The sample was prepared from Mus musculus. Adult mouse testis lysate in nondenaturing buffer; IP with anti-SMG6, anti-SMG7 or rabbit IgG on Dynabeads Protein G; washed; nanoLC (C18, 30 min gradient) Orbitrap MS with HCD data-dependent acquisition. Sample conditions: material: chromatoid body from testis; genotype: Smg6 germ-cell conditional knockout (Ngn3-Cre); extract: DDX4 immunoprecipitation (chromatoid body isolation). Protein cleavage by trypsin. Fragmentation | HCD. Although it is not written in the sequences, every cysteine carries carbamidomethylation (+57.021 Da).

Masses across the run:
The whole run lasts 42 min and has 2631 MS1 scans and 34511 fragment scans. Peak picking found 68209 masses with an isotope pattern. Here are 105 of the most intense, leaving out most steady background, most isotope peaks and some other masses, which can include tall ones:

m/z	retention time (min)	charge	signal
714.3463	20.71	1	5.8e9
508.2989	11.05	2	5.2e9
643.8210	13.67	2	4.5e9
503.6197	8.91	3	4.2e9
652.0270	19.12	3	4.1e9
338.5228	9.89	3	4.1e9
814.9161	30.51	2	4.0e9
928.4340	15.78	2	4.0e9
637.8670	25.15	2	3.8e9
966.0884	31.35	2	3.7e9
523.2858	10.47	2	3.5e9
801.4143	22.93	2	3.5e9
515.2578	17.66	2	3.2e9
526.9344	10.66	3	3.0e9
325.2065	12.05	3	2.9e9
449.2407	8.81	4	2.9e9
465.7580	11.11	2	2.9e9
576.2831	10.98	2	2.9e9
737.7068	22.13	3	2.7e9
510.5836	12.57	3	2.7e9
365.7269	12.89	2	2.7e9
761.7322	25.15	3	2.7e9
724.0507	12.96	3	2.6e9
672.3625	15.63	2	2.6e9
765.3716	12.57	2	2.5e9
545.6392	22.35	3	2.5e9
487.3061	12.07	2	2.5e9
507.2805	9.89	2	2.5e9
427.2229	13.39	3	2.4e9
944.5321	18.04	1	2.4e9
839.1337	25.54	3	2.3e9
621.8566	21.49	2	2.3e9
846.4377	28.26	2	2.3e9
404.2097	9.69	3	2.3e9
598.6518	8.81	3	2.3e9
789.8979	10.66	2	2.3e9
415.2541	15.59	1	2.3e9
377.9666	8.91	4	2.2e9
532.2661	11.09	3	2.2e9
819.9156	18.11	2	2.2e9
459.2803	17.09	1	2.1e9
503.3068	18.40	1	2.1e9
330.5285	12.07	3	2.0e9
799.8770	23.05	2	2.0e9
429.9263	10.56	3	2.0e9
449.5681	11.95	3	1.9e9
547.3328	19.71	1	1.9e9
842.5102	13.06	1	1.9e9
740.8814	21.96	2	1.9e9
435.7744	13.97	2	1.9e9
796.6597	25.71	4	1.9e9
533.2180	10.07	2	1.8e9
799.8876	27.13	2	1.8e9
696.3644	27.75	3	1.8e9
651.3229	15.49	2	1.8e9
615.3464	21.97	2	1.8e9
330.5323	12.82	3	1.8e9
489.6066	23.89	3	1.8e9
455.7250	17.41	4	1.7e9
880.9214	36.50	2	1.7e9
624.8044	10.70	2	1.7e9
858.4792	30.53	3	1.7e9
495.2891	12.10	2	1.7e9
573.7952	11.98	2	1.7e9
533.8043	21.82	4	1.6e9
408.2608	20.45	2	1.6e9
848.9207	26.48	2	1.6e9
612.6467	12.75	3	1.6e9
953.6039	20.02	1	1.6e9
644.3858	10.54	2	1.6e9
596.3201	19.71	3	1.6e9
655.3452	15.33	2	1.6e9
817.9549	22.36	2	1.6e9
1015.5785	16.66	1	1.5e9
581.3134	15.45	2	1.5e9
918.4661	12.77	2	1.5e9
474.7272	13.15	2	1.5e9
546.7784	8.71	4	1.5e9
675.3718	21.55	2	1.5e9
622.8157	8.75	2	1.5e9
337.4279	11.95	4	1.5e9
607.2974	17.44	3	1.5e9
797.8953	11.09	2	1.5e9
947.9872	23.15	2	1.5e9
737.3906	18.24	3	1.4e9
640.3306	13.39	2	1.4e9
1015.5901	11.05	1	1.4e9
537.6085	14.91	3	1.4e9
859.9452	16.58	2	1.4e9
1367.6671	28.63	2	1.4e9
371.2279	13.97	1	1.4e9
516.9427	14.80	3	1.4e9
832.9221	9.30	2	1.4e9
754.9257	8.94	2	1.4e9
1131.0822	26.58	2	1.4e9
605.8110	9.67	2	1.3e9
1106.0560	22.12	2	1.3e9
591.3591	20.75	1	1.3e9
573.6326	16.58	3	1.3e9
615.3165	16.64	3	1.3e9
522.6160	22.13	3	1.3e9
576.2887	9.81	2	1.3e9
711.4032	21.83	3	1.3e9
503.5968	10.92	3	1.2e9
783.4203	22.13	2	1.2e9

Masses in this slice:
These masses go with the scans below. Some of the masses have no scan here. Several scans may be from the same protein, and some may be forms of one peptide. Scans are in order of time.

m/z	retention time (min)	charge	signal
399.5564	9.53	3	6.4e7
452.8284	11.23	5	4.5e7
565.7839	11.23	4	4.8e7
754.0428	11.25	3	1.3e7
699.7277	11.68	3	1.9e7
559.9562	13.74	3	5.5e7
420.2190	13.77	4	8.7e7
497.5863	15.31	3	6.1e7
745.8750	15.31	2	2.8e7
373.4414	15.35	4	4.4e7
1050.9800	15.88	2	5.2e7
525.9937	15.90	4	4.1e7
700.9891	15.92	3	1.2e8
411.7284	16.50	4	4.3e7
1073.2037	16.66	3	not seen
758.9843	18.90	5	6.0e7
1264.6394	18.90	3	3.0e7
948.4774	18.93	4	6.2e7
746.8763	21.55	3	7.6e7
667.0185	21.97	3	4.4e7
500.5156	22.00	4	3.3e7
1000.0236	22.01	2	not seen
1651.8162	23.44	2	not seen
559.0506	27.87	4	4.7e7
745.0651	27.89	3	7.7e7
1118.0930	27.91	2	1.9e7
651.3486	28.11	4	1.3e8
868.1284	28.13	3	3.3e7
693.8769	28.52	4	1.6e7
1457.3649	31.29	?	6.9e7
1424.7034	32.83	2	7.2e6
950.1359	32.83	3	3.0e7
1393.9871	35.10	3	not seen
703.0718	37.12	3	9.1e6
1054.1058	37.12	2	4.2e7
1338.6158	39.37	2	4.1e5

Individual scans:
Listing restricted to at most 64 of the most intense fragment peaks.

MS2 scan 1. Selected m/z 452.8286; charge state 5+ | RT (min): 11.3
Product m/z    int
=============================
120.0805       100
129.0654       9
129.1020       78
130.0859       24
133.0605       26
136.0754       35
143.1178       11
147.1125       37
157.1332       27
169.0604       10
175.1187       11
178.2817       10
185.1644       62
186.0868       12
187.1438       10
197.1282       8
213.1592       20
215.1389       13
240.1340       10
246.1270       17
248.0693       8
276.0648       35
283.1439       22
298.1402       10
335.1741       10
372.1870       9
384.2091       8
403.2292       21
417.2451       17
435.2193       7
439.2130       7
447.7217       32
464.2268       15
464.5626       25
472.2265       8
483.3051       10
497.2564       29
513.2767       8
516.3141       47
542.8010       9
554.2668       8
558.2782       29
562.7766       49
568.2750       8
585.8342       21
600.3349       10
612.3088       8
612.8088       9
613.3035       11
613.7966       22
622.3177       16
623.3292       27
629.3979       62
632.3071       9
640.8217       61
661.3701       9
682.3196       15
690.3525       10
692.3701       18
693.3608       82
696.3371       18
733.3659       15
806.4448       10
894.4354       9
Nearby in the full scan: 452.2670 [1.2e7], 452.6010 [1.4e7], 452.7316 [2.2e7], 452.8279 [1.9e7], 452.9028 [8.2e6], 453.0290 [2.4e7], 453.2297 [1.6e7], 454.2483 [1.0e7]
Interpretation: FYKENLGQGVMVHRHEGMK
How sure: 99%
From: Epoxide hydrolase 1 (Ephx1, Q9D379)
Assigned peaks: 120.08 = imm. F | 129.10 = y1-18 | 130.09 = y1-17 | 136.08 = imm. Y | 147.11 = y1 | 283.14 = a2 | 335.17 = y3 | 372.19 = internal KEN | 439.21 = y7-17^2+ | 447.72 = y7^2+ | 497.26 = y8^2+ | 554.27 = y9-17^2+ | 562.78 = y9^2+ | 568.28 = b4 | 612.31 = y10^2+ | 612.81 = y10^2+ 13C | 632.31 = y11-17^2+ | 640.82 = y11^2+ | 682.32 = b5 | 696.34 = y12-17^2+ | 733.37 = y13^2+ | 894.44 = y7

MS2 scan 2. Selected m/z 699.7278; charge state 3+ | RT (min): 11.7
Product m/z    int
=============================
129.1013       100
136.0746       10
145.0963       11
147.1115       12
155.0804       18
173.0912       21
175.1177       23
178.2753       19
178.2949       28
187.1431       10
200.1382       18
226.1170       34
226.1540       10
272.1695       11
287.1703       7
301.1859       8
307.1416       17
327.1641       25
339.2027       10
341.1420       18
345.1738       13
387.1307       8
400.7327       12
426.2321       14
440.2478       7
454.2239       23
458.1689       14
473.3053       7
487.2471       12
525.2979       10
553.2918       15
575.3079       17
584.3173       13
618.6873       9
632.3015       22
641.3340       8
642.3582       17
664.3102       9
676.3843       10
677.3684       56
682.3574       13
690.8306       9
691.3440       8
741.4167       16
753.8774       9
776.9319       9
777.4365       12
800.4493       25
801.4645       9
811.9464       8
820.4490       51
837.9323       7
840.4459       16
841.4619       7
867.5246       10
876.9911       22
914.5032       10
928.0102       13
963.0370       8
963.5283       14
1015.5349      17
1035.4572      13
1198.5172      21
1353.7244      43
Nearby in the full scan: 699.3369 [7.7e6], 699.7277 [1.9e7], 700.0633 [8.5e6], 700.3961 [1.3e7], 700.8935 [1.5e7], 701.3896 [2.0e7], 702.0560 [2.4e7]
Interpretation: ATATISAKPQITNPKAEVTR
How sure: 99%
From: WW domain-binding protein 11 (Wbp11, Q923D5)
Assigned peaks: 145.10 = a2 | 155.08 = b2-18 | 173.09 = b2 | 175.12 = y1 | 200.14 = internal AK | 226.12 = b3-18 | 226.15 = internal KP | 287.17 = internal SAK | 327.16 = b4-18 | 345.17 = b4 | 400.73 = y7^2+ | 426.23 = internal ITNP | 440.25 = b5-18 | 487.25 = y4-17 | 525.30 = internal PKAEV | 575.31 = y5 | 642.36 = y18^3+ | 677.37 = y12^2+ | 741.42 = y13^2+ | 776.93 = y14^2+ | 777.44 = y14^2+ 13C | 800.45 = y7 | 811.95 = y15-17^2+ | 820.45 = y15^2+ | 841.46 = b9 | 876.99 = y16^2+ | 914.50 = y8 | 963.04 = y18^2+ | 1015.53 = y9 | 1353.72 = y12

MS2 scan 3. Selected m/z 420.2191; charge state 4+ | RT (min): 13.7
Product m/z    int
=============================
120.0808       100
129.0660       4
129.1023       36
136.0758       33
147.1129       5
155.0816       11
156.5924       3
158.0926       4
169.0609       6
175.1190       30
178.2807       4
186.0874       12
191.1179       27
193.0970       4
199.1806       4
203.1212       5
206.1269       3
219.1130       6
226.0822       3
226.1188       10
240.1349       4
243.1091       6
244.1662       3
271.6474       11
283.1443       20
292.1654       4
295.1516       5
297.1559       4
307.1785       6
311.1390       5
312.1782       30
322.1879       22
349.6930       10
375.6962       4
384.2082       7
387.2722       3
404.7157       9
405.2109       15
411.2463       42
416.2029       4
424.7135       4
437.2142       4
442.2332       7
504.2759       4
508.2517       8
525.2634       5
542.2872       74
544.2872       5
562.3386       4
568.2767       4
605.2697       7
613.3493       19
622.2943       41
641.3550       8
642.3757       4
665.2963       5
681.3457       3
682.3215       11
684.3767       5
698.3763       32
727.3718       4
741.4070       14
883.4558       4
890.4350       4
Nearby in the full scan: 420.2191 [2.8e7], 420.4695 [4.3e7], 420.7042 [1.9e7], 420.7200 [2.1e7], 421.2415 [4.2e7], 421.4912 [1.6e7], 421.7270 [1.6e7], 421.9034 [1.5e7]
Relative to scan 1, the neutral mass is about 582.26 Da lighter. The peaks in common include scan 1's b4 and b5. Shifted by that mass, divided by the ion's charge: that scan's y7 to 312.18 (y2 here), y7^2+ to 156.59 (y2^2+ here), y8^2+ to 206.13 (y3^2+ here), y9^2+ to 271.65 (y4^2+ here), y11^2+ to 349.69 (y6^2+ here).
Interpretation: FYKENLGQGVMVHR
How sure: 99%
From: Epoxide hydrolase 1 (Ephx1, Q9D379)
Assigned peaks: 120.08 = imm. F | 136.08 = imm. Y | 156.59 = y2^2+ | 158.09 = y1-17 | 175.12 = y1 | 186.09 = internal GQ | 206.13 = y3^2+ | 243.11 = internal GQG | 271.65 = y4^2+ | 283.14 = a2 | 292.17 = internal YK | 311.14 = b2 | 312.18 = y2 | 349.69 = y6^2+ | 405.21 = y7-17^2+ | 411.25 = y3 | 442.23 = y8^2+ | 525.26 = y4-17 | 542.29 = y4 | 568.28 = b4 | 641.36 = y5 | 665.30 = b5-17 | 681.35 = y6-17 | 682.32 = b5 | 698.38 = y6 | 883.46 = y8

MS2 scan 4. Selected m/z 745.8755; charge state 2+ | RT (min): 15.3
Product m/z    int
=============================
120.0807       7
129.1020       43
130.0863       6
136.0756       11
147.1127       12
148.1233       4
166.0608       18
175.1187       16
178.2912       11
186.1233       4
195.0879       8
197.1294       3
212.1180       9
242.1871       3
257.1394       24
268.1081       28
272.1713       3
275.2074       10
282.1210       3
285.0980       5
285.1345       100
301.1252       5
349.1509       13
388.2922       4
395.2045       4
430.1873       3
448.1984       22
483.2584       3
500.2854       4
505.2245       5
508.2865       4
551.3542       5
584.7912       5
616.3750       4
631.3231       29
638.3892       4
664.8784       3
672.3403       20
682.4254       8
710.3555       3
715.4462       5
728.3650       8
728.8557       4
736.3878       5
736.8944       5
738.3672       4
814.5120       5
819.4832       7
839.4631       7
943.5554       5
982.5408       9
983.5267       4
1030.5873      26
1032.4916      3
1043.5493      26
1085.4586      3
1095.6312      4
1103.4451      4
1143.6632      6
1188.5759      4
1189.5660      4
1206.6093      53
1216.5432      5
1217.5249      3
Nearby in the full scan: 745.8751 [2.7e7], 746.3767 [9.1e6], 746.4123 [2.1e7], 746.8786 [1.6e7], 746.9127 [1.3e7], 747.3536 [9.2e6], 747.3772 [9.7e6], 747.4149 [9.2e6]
Interpretation: FHYGFNSSYLKK
How sure: 99%
From: Epoxide hydrolase 1 (Ephx1, Q9D379)
Assigned peaks: 120.08 = imm. F | 129.10 = y1-18 | 130.09 = y1-17 | 136.08 = imm. Y | 147.11 = y1 | 242.19 = internal LK | 257.14 = a2 | 275.21 = y2 | 285.13 = b2 | 349.15 = internal FNS | 388.29 = y3 | 430.19 = b3-18 | 448.20 = b3 | 505.22 = b4 | 551.35 = y4 | 638.39 = y5 | 672.34 = y11^2+ | 839.46 = y7 | 1043.55 = y9 | 1206.61 = y10 | 1216.54 = b10

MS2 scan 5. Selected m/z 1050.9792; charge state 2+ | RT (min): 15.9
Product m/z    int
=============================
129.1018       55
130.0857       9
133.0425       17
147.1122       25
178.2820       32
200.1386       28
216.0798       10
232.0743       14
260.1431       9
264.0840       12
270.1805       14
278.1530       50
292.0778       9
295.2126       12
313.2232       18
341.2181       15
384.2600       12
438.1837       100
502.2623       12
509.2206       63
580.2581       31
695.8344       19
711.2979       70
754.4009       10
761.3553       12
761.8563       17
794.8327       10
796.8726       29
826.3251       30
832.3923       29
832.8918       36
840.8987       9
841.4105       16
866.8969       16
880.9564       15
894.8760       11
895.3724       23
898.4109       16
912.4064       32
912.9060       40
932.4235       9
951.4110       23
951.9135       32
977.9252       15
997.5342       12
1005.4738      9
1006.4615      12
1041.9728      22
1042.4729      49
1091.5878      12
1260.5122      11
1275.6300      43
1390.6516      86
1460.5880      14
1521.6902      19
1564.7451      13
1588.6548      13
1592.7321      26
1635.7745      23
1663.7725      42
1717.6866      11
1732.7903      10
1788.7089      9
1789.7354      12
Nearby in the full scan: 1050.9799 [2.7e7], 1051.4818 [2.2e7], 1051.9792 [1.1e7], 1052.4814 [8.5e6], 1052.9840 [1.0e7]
Interpretation: AKLAEQAERYDDMAACMK
How sure: 99%
From: 14-3-3 protein zeta/delta (Ywhaz, P63101)
Assigned peaks: 129.10 = y1-18 | 130.09 = y1-17 | 133.04 = imm. C(cam) | 147.11 = y1 | 200.14 = b2 | 232.07 = internal AC | 260.14 = y2-18 | 264.08 = internal CM-28 | 278.15 = y2 | 292.08 = internal CM | 295.21 = b3-18 | 313.22 = b3 | 384.26 = b4 | 438.18 = y3 | 509.22 = y4 | 580.26 = y5 | 695.83 = b12^2+ | 711.30 = y6 | 761.36 = b13^2+ | 761.86 = b13^2+ 13C | 794.83 = y13^2+ | 796.87 = b14^2+ | 826.33 = y7 | 832.39 = b15^2+ | 832.89 = b15^2+ 13C | 894.88 = y15^2+ | 895.37 = y15^2+ 13C | 912.41 = b16^2+ | 912.91 = b16^2+ 13C | 951.41 = y16^2+ | 951.91 = y16^2+ 13C | 977.93 = b17^2+ | 997.53 = b9 | 1006.46 = y17-18^2+ | 1041.97 = precursor-18^2+ | 1042.47 = precursor-17^2+ | 1260.51 = y10 | 1275.63 = b11 | 1390.65 = b12 | 1460.59 = y12 | 1521.69 = b13 | 1564.75 = a14 | 1588.65 = y13 | 1592.73 = b14 | 1635.77 = a15 | 1663.77 = b15 | 1717.69 = y14

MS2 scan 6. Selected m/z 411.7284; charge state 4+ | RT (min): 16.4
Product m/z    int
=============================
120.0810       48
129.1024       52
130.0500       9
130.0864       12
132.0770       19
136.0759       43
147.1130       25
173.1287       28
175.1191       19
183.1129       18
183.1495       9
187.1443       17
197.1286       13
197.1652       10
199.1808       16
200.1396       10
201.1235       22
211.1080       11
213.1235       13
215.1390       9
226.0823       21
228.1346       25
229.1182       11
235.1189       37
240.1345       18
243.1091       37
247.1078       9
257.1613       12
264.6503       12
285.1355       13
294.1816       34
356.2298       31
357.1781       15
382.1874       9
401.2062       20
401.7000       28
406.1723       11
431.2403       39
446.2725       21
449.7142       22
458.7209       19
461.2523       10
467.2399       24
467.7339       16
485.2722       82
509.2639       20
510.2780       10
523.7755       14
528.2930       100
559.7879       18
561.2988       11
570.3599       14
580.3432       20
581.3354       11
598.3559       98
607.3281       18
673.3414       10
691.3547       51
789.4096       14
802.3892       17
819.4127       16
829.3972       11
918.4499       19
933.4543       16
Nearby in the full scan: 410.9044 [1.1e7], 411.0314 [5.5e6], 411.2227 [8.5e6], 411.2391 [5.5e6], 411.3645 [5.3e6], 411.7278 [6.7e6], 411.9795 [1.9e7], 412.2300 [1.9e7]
Interpretation: KQVEILNQYPHFK
How sure: 99%
From: Epoxide hydrolase 1 (Ephx1, Q9D379)
Assigned peaks: 120.08 = b2-18^2+ | 129.10 = y1-18 | 130.09 = y1-17 | 136.08 = imm. Y | 147.11 = y1 | 200.14 = internal QV-28 | 201.12 = internal VE-28 | 211.11 = internal VE-18 | 228.13 = internal QV | 229.12 = internal VE | 235.12 = internal PH | 240.13 = b2-17 | 243.11 = internal NQ | 257.16 = b2 | 264.65 = y4^2+ | 285.14 = internal HF | 294.18 = y2 | 356.23 = b3 | 357.18 = internal QVE | 382.19 = internal PHF | 401.70 = y6-17^2+ | 406.17 = internal NQY | 431.24 = y3 | 458.72 = y7-17^2+ | 485.27 = b4 | 523.78 = y8^2+ | 528.29 = y4 | 570.36 = a5 | 580.34 = b5-18 | 581.34 = b5-17 | 598.36 = b5 | 607.33 = b10^2+ | 691.35 = y5 | 802.39 = y6-17 | 819.41 = y6 | 933.45 = y7

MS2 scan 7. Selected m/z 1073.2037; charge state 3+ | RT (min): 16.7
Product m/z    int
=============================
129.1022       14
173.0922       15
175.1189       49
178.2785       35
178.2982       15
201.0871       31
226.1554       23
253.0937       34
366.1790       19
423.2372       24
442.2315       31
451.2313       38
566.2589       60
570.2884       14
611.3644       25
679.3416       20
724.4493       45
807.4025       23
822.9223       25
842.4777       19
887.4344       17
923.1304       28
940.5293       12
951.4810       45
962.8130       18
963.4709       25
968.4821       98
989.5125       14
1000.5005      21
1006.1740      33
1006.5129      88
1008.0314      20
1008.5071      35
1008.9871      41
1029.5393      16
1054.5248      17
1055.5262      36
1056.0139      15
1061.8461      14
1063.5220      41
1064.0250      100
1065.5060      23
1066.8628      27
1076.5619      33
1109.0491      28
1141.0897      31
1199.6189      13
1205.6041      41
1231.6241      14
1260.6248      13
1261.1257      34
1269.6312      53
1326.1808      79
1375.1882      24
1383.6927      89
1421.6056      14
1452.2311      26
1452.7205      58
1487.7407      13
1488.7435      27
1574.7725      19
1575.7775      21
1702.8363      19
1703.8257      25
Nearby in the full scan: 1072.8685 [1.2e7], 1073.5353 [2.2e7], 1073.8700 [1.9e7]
Interpretation: unknown
Seems to contain ions of: KPTDGASSSNCVTDISHLVR, 2+, precursor 1072.52. Ions: 175.12 = y1 | 226.16 = b2 | 442.23 = b4 | 570.29 = b6 | 611.36 = y5 | 724.45 = y6 | 1199.62 = y10

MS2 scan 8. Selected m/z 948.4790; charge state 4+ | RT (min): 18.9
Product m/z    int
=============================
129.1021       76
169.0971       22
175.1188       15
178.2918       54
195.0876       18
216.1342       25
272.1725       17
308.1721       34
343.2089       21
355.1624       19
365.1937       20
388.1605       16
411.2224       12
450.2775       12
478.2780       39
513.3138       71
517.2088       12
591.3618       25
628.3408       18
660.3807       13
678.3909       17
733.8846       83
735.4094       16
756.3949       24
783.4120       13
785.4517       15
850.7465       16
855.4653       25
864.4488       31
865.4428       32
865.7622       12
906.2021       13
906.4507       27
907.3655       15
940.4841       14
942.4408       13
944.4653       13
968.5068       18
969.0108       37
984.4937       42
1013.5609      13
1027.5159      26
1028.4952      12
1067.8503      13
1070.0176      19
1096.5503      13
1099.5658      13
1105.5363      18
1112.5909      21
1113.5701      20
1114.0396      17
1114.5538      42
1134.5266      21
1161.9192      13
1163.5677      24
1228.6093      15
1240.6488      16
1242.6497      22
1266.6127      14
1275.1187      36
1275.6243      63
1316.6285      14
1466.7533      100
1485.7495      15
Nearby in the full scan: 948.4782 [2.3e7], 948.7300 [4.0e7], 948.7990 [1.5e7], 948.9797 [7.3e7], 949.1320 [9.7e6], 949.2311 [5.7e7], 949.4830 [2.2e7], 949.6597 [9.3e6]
Interpretation: LGHGLLSGEYSKPALESGDGEQVPEQKEVQDGIAPR
How sure: 99%
From: Ubiquitin carboxyl-terminal hydrolase 5 (Usp5, P56399)
Assigned peaks: 169.10 = internal PA | 175.12 = y1 | 195.09 = internal GH | 216.13 = internal SK | 272.17 = y2 | 308.17 = b3 | 343.21 = y3 | 355.16 = internal PEQ | 365.19 = b4 | 411.22 = internal PALE | 478.28 = b5 | 513.31 = y5 | 591.36 = b6 | 628.34 = y6 | 660.38 = b7-18 | 678.39 = b7 | 733.88 = y13^2+ | 735.41 = b8 | 756.39 = y7 | 783.41 = y14^2+ | 855.47 = y8 | 864.45 = b9 | 940.48 = y17^2+ | 984.49 = y9 | 1027.52 = b10 | 1070.02 = y20^2+ | 1096.55 = b11-18 | 1112.59 = y10 | 1114.55 = b11 | 1134.53 = y21^2+ | 1161.92 = y33^3+ | 1240.65 = y11 | 1242.65 = b12 | 1266.61 = y24-17^2+ | 1275.12 = y24^2+ | 1275.62 = y24^2+ 13C | 1466.75 = y13

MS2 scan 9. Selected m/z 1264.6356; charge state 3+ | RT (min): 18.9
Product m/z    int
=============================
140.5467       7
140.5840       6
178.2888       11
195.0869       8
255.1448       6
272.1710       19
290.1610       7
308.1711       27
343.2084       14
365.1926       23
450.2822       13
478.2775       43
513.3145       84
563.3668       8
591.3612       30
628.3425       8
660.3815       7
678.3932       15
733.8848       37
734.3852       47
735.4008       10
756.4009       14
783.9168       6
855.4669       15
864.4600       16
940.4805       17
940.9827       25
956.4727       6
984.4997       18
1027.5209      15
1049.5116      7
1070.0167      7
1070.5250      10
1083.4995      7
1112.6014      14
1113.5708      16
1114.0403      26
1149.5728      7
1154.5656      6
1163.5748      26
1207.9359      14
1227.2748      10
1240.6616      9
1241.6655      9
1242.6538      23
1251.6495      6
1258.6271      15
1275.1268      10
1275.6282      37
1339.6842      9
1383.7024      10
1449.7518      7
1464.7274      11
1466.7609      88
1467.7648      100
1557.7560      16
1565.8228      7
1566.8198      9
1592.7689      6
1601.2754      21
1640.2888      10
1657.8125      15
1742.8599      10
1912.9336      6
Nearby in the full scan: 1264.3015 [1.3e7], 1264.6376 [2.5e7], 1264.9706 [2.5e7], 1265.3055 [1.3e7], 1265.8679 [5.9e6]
Against scan 8, this peptide measures about 1.00 Da heavier. The peaks in common include that scan's y6, y7, y8, y9, y10, y11, y13 and y13^2+. Shifted by that mass, divided by the ion's charge: scan 8's y17^2+ to 940.98, y20^2+ to 1070.53, y24^2+ to 1275.63.
Interpretation: LGHGLLSGEYSKPALESGDGEQ[+0.9840]VPEQKEVQDGIAPR
How sure: 80%
From: Ubiquitin carboxyl-terminal hydrolase 5 (Usp5, P56399), if the peptide is right
Assigned peaks: 195.09 = internal GH | 255.14 = y2-17 | 272.17 = y2 | 290.16 = b3-18 | 308.17 = b3 | 343.21 = y3 | 365.19 = b4 | 450.28 = a5 | 478.28 = b5 | 513.31 = y5 | 563.37 = a6 | 591.36 = b6 | 628.34 = y6 | 660.38 = b7-18 | 678.39 = b7 | 733.88 = y13^2+ | 734.39 = y13^2+ 13C | 735.40 = b8 | 756.40 = y7 | 855.47 = y8 | 864.46 = b9 | 940.98 = y17^2+ | 956.47 = b19^2+ | 984.50 = y9 | 1027.52 = b10 | 1049.51 = b21^2+ | 1070.53 = y20^2+ | 1112.60 = y10 | 1114.04 = b22^2+ | 1154.57 = b23-18^2+ | 1163.57 = b23^2+ | 1207.94 = y34^3+ | 1240.66 = y11 | 1241.67 = y11 13C | 1242.65 = b12 | 1258.63 = precursor-18^3+ | 1275.63 = y24^2+ | 1339.68 = b13 | 1449.75 = y13-17 | 1464.73 = y27^2+ | 1466.76 = y13 | 1467.76 = y13 13C | 1557.76 = y29^2+ | 1565.82 = y14 | 1566.82 = y14 13C | 1592.77 = y30-17^2+ | 1601.28 = y30^2+ | 1640.29 = b31^2+ | 1657.81 = y31^2+ | 1742.86 = y33^2+

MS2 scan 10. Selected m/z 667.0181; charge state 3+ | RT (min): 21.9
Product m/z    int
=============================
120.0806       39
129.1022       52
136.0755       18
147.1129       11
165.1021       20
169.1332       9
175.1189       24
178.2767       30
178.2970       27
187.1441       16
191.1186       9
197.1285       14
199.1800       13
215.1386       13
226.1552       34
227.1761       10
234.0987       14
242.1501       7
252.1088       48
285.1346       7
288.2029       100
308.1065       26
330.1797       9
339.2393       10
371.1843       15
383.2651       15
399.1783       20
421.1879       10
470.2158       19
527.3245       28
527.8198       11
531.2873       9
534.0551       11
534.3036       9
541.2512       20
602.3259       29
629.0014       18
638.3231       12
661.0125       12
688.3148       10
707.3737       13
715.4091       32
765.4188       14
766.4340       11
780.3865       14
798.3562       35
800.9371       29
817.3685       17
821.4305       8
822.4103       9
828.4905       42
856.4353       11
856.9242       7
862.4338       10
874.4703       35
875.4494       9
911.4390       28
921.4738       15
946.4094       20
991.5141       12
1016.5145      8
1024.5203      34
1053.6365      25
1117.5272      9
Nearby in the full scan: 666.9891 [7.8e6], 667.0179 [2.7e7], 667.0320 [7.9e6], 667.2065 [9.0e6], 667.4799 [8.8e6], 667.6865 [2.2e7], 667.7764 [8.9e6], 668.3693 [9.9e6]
Interpretation: GGHFAAFEEPKLLAQDIR
How sure: 99%
From: Epoxide hydrolase 1 (Ephx1, Q9D379)
Assigned peaks: 120.08 = imm. F | 175.12 = y1 | 199.18 = internal LL-28 | 226.16 = internal PK | 227.18 = internal LL | 234.10 = b3-18 | 252.11 = b3 | 285.13 = internal HF | 288.20 = y2 | 339.24 = internal PKL | 371.18 = a4 | 399.18 = b4 | 470.22 = b5 | 527.32 = y9^2+ | 531.29 = y4 | 541.25 = b6 | 602.33 = y5 | 629.00 = y16^3+ | 661.01 = precursor-18^3+ | 688.31 = b7 | 715.41 = y6 | 765.42 = y13^2+ | 800.94 = y14^2+ | 817.37 = b8 | 828.49 = y7 | 874.47 = y15^2+ | 946.41 = b9 | 1053.64 = y9

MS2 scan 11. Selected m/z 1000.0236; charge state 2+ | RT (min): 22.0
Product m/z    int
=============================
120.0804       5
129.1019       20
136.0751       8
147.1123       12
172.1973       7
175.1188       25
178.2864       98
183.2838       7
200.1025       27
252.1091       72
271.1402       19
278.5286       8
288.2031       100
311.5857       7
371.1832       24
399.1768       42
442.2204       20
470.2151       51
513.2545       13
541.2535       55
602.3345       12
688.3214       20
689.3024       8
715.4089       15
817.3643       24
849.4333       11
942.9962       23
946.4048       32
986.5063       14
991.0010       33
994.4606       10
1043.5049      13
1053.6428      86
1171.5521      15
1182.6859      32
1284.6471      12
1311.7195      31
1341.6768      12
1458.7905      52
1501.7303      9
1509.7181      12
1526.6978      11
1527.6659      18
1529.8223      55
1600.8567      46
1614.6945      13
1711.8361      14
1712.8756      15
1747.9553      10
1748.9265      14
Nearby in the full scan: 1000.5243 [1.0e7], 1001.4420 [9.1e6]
Same neutral mass as scan 10, at another charge and at about the same time. The peaks in common include that scan's b6, b7, b8, b9, y1, y2, y6 and y9.
Interpretation: GGHFAAFEEPKLLAQDIR
How sure: 99%
From: Epoxide hydrolase 1 (Ephx1, Q9D379)
Assigned peaks: 120.08 = imm. F | 175.12 = y1 | 200.10 = internal AQ | 252.11 = b3 | 288.20 = y2 | 371.18 = a4 | 399.18 = b4 | 442.22 = a5 | 470.22 = b5 | 513.25 = a6 | 541.25 = b6 | 688.32 = b7 | 715.41 = y6 | 817.36 = b8 | 943.00 = y16^2+ | 946.40 = b9 | 1053.64 = y9 | 1171.55 = b11 | 1182.69 = y10 | 1284.65 = b12 | 1311.72 = y11 | 1458.79 = y12 | 1529.82 = y13 | 1600.86 = y14 | 1711.84 = b16 | 1747.96 = y15

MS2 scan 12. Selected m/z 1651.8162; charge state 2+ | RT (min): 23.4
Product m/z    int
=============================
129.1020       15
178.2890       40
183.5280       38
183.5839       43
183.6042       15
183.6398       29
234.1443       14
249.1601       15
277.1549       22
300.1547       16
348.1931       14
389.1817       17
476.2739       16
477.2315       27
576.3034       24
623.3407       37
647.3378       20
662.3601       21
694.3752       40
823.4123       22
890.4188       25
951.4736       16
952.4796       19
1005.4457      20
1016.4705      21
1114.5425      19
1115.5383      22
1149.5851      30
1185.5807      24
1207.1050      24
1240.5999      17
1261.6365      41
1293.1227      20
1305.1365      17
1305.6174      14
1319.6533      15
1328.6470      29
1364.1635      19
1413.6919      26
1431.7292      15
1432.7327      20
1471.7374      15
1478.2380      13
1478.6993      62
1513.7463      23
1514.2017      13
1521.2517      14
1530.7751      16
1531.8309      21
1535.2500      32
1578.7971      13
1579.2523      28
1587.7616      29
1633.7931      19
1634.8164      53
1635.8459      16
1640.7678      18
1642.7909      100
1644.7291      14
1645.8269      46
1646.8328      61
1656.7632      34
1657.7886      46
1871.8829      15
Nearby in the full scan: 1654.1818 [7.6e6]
Interpretation: YLAEVAAGDDKKGIVDQSQ[+0.9840]QAYQEAFEISK
How sure: 30%
Competing matches: YLAEVAAGDDKKGIVDQSQQ[+0.9840]AYQEAFEISK (prob. 30%); YLAEVAAGDDKKGIVDQ[+0.9840]SQQAYQEAFEISK (prob. 30%)
From: 14-3-3 protein zeta/delta (Ywhaz, P63101)
Assigned peaks under the best match: 129.10 = y1-18 | 234.14 = y2 | 249.16 = a2 | 277.15 = b2 | 300.15 = internal AEV | 348.19 = b3 | 476.27 = y4 | 477.23 = b4 | 576.30 = b5 | 623.34 = y5 | 647.34 = b6 | 694.38 = y6 | 823.41 = y7 | 890.42 = b9 | 951.47 = y8 | 952.48 = y8 13C | 1005.45 = b10 | 1114.54 = y9 | 1115.54 = b11-18 | 1149.59 = y20^2+ | 1185.58 = y10 | 1207.11 = y21^2+ | 1240.60 = b23^2+ | 1261.64 = b12 | 1293.12 = y23^2+ | 1305.14 = b24^2+ | 1319.65 = y24-18^2+ | 1328.65 = y24^2+ | 1364.16 = y25^2+ | 1413.69 = y26^2+ | 1431.73 = b14 | 1432.73 = b14 13C | 1478.24 = y27^2+ | 1478.70 = b27^2+ | 1513.75 = y28^2+ | 1535.25 = b28^2+ | 1640.77 = y14-17 | 1642.79 = precursor-18^2+ | 1645.83 = b16 | 1646.83 = b16 13C | 1657.79 = y14 | 1871.88 = y16

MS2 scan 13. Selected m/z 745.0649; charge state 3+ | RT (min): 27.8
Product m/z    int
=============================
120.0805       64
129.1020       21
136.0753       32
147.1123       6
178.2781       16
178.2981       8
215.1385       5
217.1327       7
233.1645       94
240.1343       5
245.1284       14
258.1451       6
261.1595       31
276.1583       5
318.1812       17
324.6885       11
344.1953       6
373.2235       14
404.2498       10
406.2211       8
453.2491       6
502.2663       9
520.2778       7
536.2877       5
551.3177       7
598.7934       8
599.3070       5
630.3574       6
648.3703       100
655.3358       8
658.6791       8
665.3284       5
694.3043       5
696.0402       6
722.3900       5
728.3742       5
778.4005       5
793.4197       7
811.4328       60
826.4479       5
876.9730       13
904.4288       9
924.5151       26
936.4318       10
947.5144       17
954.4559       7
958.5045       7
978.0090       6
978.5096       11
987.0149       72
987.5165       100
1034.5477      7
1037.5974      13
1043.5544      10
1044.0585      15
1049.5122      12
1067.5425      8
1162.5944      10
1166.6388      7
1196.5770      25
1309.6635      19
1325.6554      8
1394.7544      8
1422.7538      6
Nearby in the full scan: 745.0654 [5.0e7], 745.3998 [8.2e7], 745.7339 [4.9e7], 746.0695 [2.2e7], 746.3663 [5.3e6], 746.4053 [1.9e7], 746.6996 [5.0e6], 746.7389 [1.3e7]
Interpretation: FLGYTEKDLELLYPFKEK
How sure: 99%
From: Epoxide hydrolase 1 (Ephx1, Q9D379)
Assigned peaks: 120.08 = imm. F | 129.10 = y1-18 | 136.08 = imm. Y | 147.11 = y1 | 217.13 = internal PF-28 | 233.16 = a2 | 245.13 = internal PF | 258.15 = y2-18 | 261.16 = b2 | 276.16 = y2 | 318.18 = b3 | 324.69 = y5^2+ | 373.22 = internal PFK | 404.25 = y3 | 406.22 = y6^2+ | 502.27 = internal PFKE | 536.29 = internal YPFK | 551.32 = y4 | 598.79 = b10^2+ | 630.36 = y5-18 | 648.37 = y5 | 655.34 = b11^2+ | 696.04 = y17^3+ | 811.43 = y6 | 826.45 = y13^2+ | 876.97 = y14^2+ | 924.52 = y7 | 954.46 = b8 | 958.50 = y15^2+ | 978.01 = y16-18^2+ | 978.51 = y16-17^2+ | 987.01 = y16^2+ | 987.52 = y16^2+ 13C | 1034.55 = y17-18^2+ | 1037.60 = y8 | 1043.55 = y17^2+ | 1044.06 = y17^2+ 13C | 1067.54 = b9 | 1166.64 = y9 | 1196.58 = b10 | 1309.66 = b11 | 1394.75 = y11 | 1422.75 = b12

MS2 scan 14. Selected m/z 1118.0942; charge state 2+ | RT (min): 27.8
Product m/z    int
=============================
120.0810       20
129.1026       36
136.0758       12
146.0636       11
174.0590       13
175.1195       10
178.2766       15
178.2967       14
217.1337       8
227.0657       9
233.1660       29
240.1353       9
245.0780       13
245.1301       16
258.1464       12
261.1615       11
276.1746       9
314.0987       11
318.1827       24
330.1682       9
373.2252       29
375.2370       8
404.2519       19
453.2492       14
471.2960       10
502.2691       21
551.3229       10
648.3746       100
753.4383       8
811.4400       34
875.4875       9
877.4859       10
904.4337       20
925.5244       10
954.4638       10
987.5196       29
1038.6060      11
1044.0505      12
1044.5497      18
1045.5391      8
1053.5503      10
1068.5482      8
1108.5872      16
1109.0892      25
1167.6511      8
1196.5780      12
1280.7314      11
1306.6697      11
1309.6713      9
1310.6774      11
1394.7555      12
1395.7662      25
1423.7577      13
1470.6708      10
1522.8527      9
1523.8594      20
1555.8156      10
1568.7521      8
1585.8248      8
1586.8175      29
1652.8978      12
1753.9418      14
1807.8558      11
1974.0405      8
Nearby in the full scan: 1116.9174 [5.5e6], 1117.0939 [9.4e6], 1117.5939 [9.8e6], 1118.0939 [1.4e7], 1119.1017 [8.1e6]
Interpretation: FLGYTEKDLELLYPFKEK as its M+2 isotope
How sure: 99%
From: Epoxide hydrolase 1 (Ephx1, Q9D379)
Assigned peaks: 120.08 = imm. F | 129.10 = y1-18 | 136.08 = imm. Y | 233.17 = a2 | 258.15 = y2-18 | 261.16 = b2 | 318.18 = b3 | 373.23 = internal PFK | 404.25 = y3 | 502.27 = internal PFKE | 551.32 = y4 | 648.37 = y5 | 811.44 = y6 | 954.46 = b8 | 1044.05 = b17^2+ | 1044.55 = b17^2+ 13C | 1108.59 = precursor-17^2+ | 1109.09 = precursor-17^2+ 13C | 1196.58 = b10 | 1309.67 = b11 | 1310.68 = b11 13C | 1394.76 = y11 | 1395.77 = y11 13C | 1522.85 = y12 | 1523.86 = y12 13C | 1585.82 = b13 | 1586.82 = b13 13C

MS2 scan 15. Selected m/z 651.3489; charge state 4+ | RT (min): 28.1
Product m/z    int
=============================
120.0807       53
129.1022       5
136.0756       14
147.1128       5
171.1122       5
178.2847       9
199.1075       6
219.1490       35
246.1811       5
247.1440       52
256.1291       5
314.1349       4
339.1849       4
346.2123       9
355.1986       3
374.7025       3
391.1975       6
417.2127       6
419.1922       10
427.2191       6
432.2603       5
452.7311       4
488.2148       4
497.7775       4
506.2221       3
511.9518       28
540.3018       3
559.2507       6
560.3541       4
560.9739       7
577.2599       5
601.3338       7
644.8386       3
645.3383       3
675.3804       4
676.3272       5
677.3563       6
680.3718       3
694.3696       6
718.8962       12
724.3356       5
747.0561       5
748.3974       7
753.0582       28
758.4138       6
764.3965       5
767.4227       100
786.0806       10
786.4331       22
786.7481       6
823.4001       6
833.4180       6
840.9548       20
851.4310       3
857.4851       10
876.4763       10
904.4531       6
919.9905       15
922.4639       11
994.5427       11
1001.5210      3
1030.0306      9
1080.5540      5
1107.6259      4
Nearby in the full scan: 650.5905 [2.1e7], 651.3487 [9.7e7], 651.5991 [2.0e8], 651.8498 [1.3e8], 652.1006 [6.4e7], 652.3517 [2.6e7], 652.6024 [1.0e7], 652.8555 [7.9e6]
Interpretation: VFVPTGYSAFPSEILHAPEKWVK
How sure: 99%
From: Epoxide hydrolase 1 (Ephx1, Q9D379)
Assigned peaks: 120.08 = imm. F | 129.10 = y1-18 | 136.08 = imm. Y | 147.11 = y1 | 171.11 = internal PT-28 | 199.11 = internal PT | 219.15 = a2 | 246.18 = y2 | 247.14 = b2 | 256.13 = internal PTG | 314.13 = internal PSE | 346.21 = b3 | 355.20 = internal PEK | 419.19 = internal PTGY | 427.22 = internal PSEI | 432.26 = y3 | 497.78 = y8^2+ | 506.22 = internal PTGYS | 511.95 = y13^3+ | 540.30 = internal PSEIL | 560.35 = y4 | 560.97 = y14^3+ | 577.26 = internal PTGYSA | 601.33 = b6 | 675.38 = y11^2+ | 677.36 = internal PSEILH | 718.90 = y12^2+ | 753.06 = y20^3+ | 758.41 = y13-18^2+ | 764.40 = b7 | 767.42 = y13^2+ | 786.08 = y21^3+ | 833.42 = b8-18 | 840.95 = y14^2+ | 851.43 = b8 | 857.49 = y7 | 876.48 = y15^2+ | 904.45 = b9-18 | 919.99 = y16^2+ | 922.46 = b9 | 994.54 = y8 | 1001.52 = y17^2+ | 1030.03 = y18^2+ | 1080.55 = y19^2+ | 1107.63 = y9

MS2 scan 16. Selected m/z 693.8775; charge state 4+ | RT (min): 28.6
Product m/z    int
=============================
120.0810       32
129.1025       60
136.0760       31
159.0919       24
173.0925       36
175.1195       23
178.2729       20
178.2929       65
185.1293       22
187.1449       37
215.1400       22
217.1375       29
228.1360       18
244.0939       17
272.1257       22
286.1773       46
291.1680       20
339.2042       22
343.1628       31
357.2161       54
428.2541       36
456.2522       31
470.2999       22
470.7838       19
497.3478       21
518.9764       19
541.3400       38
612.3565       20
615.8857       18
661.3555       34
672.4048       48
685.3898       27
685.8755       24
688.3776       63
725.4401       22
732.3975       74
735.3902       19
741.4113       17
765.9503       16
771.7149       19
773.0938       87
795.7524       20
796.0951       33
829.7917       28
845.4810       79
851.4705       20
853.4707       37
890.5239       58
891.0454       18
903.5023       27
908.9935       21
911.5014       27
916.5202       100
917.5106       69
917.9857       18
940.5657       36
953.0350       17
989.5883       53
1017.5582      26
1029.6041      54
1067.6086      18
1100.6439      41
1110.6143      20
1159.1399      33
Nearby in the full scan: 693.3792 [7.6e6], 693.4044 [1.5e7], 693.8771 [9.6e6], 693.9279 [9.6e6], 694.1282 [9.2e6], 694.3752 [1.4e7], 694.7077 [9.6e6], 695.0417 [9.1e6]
Interpretation: VGDAIPSVEVFEGEPGKKVNLAELFK
How sure: 90%
From: Peroxiredoxin-5, mitochondrial (Prdx5, P99029)
Assigned peaks: 120.08 = imm. F | 129.10 = a2 | 244.09 = internal GDA | 272.13 = b3 | 343.16 = b4 | 428.25 = a5 | 456.25 = b5 | 672.40 = y12^2+ | 773.09 = y21^3+ | 903.50 = y16^2+ | 916.52 = y8-17 | 953.04 = y17^2+ | 1017.56 = y18^2+ | 1110.61 = y20^2+ | 1159.14 = y21^2+

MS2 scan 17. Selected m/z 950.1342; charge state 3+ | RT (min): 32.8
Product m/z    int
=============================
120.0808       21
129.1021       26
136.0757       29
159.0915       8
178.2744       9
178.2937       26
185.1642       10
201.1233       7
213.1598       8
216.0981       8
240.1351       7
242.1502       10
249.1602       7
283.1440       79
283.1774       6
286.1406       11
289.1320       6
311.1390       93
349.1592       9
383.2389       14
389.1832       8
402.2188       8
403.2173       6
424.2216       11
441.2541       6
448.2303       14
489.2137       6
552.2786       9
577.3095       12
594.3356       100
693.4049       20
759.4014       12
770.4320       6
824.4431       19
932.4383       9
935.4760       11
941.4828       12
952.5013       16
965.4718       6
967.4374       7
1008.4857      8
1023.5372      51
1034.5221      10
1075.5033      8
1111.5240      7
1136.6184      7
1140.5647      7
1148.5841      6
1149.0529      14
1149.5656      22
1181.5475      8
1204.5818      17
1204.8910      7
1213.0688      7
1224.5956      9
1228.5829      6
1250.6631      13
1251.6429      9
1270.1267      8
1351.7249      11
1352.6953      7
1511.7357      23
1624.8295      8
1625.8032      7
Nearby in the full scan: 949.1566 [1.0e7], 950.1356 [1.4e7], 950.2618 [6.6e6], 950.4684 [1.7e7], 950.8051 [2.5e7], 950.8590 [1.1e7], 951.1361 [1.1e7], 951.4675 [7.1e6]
Interpretation: FYIQGGDWGSLICTNIAQMVPNHVK
How sure: 99%
From: Epoxide hydrolase 1 (Ephx1, Q9D379)
Assigned peaks: 120.08 = imm. F | 129.10 = y1-18 | 136.08 = imm. Y | 159.09 = imm. W | 201.12 = internal SL | 216.10 = internal TN | 242.15 = internal IQ | 283.14 = a2 | 311.14 = b2 | 349.16 = internal PNH | 383.24 = y3 | 424.22 = b3 | 448.23 = internal VPNH | 489.21 = internal ICTN | 552.28 = b4 | 577.31 = y5-17 | 594.34 = y5 | 693.40 = y6 | 824.44 = y7 | 935.48 = y8-17 | 941.48 = y17^2+ | 952.50 = y8 | 967.44 = b8 | 1023.54 = y9 | 1034.52 = y18^2+ | 1136.62 = y10 | 1149.05 = y21^2+ | 1204.58 = y22-17^2+ | 1213.07 = y22^2+ | 1250.66 = y11 | 1351.72 = y12 | 1511.74 = y13 | 1624.83 = y14

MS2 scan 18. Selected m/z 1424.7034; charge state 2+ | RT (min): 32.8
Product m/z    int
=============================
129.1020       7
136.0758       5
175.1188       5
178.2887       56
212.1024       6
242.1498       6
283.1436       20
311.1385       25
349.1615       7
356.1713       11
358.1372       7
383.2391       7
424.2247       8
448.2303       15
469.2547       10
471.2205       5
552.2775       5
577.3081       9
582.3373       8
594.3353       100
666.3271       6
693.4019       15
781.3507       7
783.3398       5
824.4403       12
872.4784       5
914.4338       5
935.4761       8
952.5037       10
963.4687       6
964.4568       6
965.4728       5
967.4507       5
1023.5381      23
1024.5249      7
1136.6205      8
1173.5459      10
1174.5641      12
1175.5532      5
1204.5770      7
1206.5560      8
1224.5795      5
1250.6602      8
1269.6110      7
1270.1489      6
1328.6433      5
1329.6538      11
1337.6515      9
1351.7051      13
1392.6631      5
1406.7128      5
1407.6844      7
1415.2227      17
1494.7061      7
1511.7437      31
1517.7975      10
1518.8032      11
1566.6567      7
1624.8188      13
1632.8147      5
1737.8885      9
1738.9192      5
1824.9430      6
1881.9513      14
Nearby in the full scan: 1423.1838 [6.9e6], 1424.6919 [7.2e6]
Same neutral mass as scan 17, in a different charge state and at about the same time. The peaks in common include that scan's y7, y8, y9, y10, y11, y12, y13 and y14.
Interpretation: FYIQGGDWGSLICTNIAQMVPNHVK
How sure: 99%
From: Epoxide hydrolase 1 (Ephx1, Q9D379)
Assigned peaks: 129.10 = y1-18 | 136.08 = imm. Y | 212.10 = internal PN | 242.15 = internal IQ | 283.14 = a2 | 311.14 = b2 | 349.16 = internal PNH | 358.14 = internal QGGD | 383.24 = y3 | 424.22 = b3 | 448.23 = internal VPNH | 552.28 = b4 | 577.31 = y5-17 | 594.34 = y5 | 666.33 = b6 | 693.40 = y6 | 781.35 = b7 | 824.44 = y7 | 935.48 = y8-17 | 952.50 = y8 | 1023.54 = y9 | 1136.62 = y10 | 1204.58 = y22-17^2+ | 1206.56 = b11-18 | 1224.58 = b11 | 1250.66 = y11 | 1269.61 = y23^2+ | 1337.65 = b12 | 1351.71 = y12 | 1494.71 = y13-17 | 1511.74 = y13 | 1624.82 = y14 | 1737.89 = y15 | 1824.94 = y16 | 1881.95 = y17

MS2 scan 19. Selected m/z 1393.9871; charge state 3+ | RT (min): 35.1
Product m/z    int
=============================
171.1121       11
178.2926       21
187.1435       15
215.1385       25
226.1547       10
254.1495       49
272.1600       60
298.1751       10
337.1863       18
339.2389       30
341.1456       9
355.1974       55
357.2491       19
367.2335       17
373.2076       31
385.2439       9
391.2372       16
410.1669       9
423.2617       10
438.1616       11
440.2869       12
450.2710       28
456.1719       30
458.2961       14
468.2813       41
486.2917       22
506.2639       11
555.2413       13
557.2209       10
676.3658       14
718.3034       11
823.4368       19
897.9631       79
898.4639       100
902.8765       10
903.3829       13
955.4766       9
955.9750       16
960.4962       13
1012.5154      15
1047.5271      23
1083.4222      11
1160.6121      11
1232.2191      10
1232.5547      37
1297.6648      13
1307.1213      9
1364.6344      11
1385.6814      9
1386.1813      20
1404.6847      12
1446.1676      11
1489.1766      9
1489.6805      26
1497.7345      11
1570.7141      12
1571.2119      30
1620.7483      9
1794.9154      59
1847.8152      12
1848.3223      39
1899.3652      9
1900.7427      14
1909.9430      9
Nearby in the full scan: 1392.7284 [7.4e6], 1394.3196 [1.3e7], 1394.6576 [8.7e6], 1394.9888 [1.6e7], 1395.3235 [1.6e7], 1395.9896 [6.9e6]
Interpretation: LGTITPDGADVYSYDEDDMVLDPSLAEHLSHFGIDMLK
How sure: 90%
From: Ubiquitin carboxyl-terminal hydrolase 5 (Usp5, P56399)
Assigned peaks: 171.11 = b2 | 254.15 = b3-18 | 272.16 = b3 | 298.18 = internal PSL | 341.15 = internal PDGA | 357.25 = a4 | 367.23 = b4-18 | 373.21 = internal GTIT | 385.24 = b4 | 391.24 = y3 | 456.17 = internal PDGAD | 458.30 = a5 | 468.28 = b5-18 | 486.29 = b5 | 506.26 = y4 | 555.24 = internal PDGADV | 676.37 = y6 | 823.44 = y7 | 897.96 = y16^2+ | 898.46 = y16^2+ 13C | 955.48 = y17^2+ | 955.98 = y17^2+ 13C | 960.50 = y8 | 1047.53 = y9 | 1160.61 = y10 | 1297.66 = y11 | 1489.18 = y26^2+ | 1489.68 = y26^2+ 13C | 1570.71 = y27^2+ | 1571.21 = y27^2+ 13C | 1794.92 = y16 | 1847.82 = y33^2+ | 1848.32 = y33^2+ 13C | 1909.94 = y17

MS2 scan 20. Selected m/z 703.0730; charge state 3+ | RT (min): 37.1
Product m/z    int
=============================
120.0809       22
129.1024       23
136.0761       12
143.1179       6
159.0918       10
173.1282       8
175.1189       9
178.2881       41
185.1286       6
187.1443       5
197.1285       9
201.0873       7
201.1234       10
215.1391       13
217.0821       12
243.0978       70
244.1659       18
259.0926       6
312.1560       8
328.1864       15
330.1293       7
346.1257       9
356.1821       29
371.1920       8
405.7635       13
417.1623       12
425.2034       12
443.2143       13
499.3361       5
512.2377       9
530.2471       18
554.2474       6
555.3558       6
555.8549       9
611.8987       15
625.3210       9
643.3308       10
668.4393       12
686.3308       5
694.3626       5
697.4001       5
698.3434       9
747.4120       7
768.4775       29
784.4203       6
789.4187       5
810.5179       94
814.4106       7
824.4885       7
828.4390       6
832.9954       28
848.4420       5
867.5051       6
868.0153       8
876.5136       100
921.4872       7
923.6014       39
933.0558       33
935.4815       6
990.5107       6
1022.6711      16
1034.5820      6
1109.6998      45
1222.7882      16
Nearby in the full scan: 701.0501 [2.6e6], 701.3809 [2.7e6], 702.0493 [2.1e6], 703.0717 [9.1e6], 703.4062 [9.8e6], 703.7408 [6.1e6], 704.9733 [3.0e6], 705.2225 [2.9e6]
Interpretation: [+42.0106]-AELSEEALLSVLPTIRVPK
How sure: 99%
From: Ubiquitin carboxyl-terminal hydrolase 5 (Usp5, P56399)
Assigned peaks: 129.10 = y1-18 | 173.13 = internal LS-28 | 185.13 = internal AL | 187.14 = internal TI-28 | 197.13 = internal VP | 201.09 = internal EA | 201.12 = internal LS | 215.14 = internal TI | 217.08 = internal SE | 243.10 = b2 | 244.17 = y2 | 259.09 = internal EE | 328.19 = a3 | 330.13 = internal EEA | 346.13 = internal SEE | 356.18 = b3 | 405.76 = y7^2+ | 417.16 = internal SEEA | 425.20 = b4-18 | 443.21 = b4 | 499.34 = y4 | 554.25 = b5-18 | 555.36 = y10^2+ | 555.85 = y10^2+ 13C | 611.90 = y11^2+ | 668.44 = y12^2+ | 697.40 = precursor-17^3+ | 768.48 = y14^2+ | 810.52 = y7 | 824.49 = y15-17^2+ | 833.00 = y15^2+ | 867.51 = y16-18^2+ | 876.51 = y16^2+ | 923.60 = y8 | 933.06 = y17^2+ | 1022.67 = y9 | 1109.70 = y10 | 1222.79 = y11

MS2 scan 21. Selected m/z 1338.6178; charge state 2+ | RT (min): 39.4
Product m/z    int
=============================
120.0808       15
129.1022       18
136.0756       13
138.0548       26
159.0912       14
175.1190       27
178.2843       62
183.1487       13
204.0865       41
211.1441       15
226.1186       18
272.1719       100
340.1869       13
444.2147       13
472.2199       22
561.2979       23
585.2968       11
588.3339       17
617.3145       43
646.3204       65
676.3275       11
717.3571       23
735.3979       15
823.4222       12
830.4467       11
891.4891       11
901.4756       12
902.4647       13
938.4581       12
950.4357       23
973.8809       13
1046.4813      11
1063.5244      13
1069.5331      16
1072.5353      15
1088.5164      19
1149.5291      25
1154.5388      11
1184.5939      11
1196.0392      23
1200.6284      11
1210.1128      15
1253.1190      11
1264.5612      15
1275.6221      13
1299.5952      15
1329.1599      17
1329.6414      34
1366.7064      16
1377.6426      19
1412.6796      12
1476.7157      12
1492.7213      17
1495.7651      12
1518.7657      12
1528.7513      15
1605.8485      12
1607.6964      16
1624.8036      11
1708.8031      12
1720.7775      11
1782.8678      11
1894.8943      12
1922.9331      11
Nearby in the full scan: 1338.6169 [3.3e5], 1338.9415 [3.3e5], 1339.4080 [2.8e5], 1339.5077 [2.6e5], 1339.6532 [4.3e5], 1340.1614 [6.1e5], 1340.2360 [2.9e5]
Interpretation: AVDWIFSHIDDLDAEAAMDISEGR
How sure: 99%
From: Ubiquitin carboxyl-terminal hydrolase 5 (Usp5, P56399)
Assigned peaks: 120.08 = imm. F | 159.09 = imm. W | 175.12 = y1 | 472.22 = b4 | 561.30 = y5 | 585.30 = b5 | 676.33 = y6 | 938.46 = b8-18 | 1046.48 = y19^2+ | 1069.53 = b9 | 1149.53 = y11 | 1184.59 = b10 | 1196.04 = y21^2+ | 1264.56 = y12 | 1299.60 = b11 | 1377.64 = y13 | 1412.68 = b12 | 1607.70 = y15 | 1720.78 = y16

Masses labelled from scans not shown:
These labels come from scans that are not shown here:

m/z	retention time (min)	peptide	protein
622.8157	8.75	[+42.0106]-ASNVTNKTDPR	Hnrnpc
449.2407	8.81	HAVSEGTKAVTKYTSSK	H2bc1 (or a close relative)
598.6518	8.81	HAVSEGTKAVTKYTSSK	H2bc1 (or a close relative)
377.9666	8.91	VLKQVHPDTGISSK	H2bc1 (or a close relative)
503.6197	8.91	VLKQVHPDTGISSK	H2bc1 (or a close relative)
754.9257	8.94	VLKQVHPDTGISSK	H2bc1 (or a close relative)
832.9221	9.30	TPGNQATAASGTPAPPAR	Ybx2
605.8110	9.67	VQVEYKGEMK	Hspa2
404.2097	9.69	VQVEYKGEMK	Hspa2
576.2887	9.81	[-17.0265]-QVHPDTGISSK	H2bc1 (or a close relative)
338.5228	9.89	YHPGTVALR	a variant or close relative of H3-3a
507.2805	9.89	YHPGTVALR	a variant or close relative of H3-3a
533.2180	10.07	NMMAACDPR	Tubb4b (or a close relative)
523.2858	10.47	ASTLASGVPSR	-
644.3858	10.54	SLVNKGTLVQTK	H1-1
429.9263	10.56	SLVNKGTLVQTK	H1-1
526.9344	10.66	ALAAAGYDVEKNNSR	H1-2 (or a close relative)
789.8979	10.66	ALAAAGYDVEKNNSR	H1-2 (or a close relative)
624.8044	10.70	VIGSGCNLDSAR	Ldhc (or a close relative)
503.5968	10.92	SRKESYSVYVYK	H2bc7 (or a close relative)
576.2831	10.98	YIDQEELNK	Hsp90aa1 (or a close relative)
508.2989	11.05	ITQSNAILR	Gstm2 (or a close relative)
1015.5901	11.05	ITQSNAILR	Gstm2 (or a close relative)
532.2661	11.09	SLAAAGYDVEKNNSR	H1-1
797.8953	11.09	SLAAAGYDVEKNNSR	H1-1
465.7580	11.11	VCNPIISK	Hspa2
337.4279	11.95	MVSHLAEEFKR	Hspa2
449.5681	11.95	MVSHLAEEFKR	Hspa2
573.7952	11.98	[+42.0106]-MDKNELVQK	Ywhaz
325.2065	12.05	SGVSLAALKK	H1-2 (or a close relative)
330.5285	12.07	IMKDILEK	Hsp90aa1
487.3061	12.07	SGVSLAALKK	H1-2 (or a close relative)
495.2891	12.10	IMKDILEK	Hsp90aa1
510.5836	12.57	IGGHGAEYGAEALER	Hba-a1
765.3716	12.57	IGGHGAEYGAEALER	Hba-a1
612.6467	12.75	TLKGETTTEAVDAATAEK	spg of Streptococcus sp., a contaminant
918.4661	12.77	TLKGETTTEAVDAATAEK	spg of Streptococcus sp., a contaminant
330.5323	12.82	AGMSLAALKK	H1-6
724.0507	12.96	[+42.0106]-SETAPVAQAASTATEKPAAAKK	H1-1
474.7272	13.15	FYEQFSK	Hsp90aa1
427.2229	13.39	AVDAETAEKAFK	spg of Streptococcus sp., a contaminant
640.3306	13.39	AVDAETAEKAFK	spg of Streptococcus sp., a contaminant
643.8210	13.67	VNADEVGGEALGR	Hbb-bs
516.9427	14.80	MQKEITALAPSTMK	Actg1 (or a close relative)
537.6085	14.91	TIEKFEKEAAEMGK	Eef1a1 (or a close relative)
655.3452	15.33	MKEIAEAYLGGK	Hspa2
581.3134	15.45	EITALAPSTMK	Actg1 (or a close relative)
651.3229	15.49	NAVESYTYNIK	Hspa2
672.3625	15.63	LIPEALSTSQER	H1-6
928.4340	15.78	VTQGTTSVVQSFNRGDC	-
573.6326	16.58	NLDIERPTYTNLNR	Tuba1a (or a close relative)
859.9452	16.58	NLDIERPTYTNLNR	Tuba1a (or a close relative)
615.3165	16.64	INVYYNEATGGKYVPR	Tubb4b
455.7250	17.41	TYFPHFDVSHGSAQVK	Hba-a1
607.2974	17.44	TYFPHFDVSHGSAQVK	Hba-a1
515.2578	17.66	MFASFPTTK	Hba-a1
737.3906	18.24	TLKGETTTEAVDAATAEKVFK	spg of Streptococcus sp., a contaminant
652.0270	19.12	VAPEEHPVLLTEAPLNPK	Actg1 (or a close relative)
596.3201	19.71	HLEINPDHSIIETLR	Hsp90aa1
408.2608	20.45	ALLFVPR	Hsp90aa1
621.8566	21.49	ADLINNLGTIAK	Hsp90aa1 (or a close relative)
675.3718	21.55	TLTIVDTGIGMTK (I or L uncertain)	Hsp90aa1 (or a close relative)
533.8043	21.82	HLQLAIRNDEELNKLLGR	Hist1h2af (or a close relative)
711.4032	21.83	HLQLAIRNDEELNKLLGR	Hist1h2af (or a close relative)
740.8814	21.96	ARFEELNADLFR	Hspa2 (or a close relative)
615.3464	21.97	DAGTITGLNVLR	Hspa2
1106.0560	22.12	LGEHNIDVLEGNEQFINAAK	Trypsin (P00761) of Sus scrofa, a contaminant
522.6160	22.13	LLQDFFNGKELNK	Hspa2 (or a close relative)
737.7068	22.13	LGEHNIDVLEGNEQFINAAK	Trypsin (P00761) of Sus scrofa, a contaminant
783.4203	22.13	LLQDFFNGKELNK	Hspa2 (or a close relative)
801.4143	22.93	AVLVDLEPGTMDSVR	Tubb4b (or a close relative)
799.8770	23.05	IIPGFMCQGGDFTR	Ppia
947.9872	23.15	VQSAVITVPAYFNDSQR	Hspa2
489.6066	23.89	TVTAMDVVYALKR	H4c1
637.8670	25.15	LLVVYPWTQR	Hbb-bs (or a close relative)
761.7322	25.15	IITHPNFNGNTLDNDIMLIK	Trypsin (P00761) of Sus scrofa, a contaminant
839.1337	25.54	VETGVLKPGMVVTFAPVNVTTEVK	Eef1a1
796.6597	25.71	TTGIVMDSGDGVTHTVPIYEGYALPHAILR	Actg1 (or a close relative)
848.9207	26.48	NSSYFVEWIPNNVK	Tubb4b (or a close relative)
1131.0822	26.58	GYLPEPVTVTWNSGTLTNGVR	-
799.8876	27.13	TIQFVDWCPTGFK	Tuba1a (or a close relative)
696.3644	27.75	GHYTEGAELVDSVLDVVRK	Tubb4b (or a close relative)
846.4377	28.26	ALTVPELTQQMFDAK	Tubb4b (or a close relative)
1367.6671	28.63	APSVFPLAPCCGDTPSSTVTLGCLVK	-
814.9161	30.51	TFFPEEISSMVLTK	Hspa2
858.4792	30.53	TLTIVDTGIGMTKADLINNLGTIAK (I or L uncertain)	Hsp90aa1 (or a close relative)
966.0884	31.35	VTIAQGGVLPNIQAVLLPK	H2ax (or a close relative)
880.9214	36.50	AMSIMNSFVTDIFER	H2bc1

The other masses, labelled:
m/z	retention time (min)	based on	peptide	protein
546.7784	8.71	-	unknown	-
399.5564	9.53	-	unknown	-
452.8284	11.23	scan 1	FYKENLGQGVMVHRHEGMK	Ephx1
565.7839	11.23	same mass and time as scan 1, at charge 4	FYKENLGQGVMVHRHEGMK	Ephx1
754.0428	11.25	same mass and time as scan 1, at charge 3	FYKENLGQGVMVHRHEGMK	Ephx1
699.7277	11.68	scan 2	ATATISAKPQITNPKAEVTR	Wbp11
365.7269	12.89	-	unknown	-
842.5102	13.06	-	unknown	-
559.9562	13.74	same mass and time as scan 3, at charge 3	FYKENLGQGVMVHR	Ephx1
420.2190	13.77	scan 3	FYKENLGQGVMVHR	Ephx1
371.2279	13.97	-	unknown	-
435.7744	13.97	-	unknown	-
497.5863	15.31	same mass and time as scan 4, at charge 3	FHYGFNSSYLKK	Ephx1
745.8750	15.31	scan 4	FHYGFNSSYLKK	Ephx1
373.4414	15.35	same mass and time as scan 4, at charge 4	FHYGFNSSYLKK	Ephx1
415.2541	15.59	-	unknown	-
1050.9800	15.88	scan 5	AKLAEQAERYDDMAACMK	Ywhaz
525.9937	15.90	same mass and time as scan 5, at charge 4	AKLAEQAERYDDMAACMK	Ywhaz
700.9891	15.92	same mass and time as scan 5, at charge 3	AKLAEQAERYDDMAACMK	Ywhaz
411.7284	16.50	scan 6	KQVEILNQYPHFK	Ephx1
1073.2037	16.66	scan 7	unknown	-
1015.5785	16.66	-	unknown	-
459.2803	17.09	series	likely a PEG-type polymer or detergent, one of a series with steps of C2H4O	-
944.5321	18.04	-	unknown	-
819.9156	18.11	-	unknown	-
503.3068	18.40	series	likely a PEG-type polymer or detergent, one of a series with steps of C2H4O	-
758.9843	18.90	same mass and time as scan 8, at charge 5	LGHGLLSGEYSKPALESGDGEQVPEQKEVQDGIAPR	Usp5
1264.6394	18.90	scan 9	LGHGLLSGEYSKPALESGDGEQ[+0.9840]VPEQKEVQDGIAPR (uncertain)	Usp5, if the peptide is right
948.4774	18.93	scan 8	LGHGLLSGEYSKPALESGDGEQVPEQKEVQDGIAPR	Usp5
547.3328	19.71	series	likely a PEG-type polymer or detergent, one of a series with steps of C2H4O	-
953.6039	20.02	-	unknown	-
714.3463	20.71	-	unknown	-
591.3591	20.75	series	likely a PEG-type polymer or detergent, one of a series with steps of C2H4O	-
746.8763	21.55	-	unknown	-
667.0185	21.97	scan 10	GGHFAAFEEPKLLAQDIR	Ephx1
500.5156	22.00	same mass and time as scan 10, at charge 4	GGHFAAFEEPKLLAQDIR	Ephx1
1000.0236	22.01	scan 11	GGHFAAFEEPKLLAQDIR	Ephx1
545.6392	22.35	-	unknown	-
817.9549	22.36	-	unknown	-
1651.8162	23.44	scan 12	YLAEVAAGDDKKGIVDQSQ[+0.9840]QAYQEAFEISK (uncertain)	Ywhaz
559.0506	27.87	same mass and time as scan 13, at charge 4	FLGYTEKDLELLYPFKEK	Ephx1
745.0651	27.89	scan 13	FLGYTEKDLELLYPFKEK	Ephx1
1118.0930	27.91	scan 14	FLGYTEKDLELLYPFKEK as its M+2 isotope	Ephx1
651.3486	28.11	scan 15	VFVPTGYSAFPSEILHAPEKWVK	Ephx1
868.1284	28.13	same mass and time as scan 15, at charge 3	VFVPTGYSAFPSEILHAPEKWVK	Ephx1
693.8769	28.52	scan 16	VGDAIPSVEVFEGEPGKKVNLAELFK	Prdx5
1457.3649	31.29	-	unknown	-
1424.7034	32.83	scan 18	FYIQGGDWGSLICTNIAQMVPNHVK	Ephx1
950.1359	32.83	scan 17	FYIQGGDWGSLICTNIAQMVPNHVK	Ephx1
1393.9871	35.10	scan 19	LGTITPDGADVYSYDEDDMVLDPSLAEHLSHFGIDMLK	Usp5
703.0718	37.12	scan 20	[+42.0106]-AELSEEALLSVLPTIRVPK	Usp5
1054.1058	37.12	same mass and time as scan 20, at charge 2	[+42.0106]-AELSEEALLSVLPTIRVPK	Usp5
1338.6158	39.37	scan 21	AVDWIFSHIDDLDAEAAMDISEGR	Usp5

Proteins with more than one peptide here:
- Scans 1, 3, 4, 6, 10, 11, 13, 14, 15, 17 and 18: 8 peptides of Epoxide hydrolase 1 (Ephx1, Q9D379). These scans cover residues 81-92, 105-117, 220-244, 271-288, 373-414 and 429-446 of its 455 residues.
- Scans 5 and 12: 2 peptides of 14-3-3 protein zeta/delta (Ywhaz, P63101). These scans cover residues 10-27 and 128-157 of its 245 residues.
- Scans 8, 19, 20 and 21: 4 peptides of Ubiquitin carboxyl-terminal hydrolase 5 (Usp5, P56399). These scans cover residues 2-20, 248-285, 380-415 and 755-778 of its 858 residues. Scan 9 may belong here too.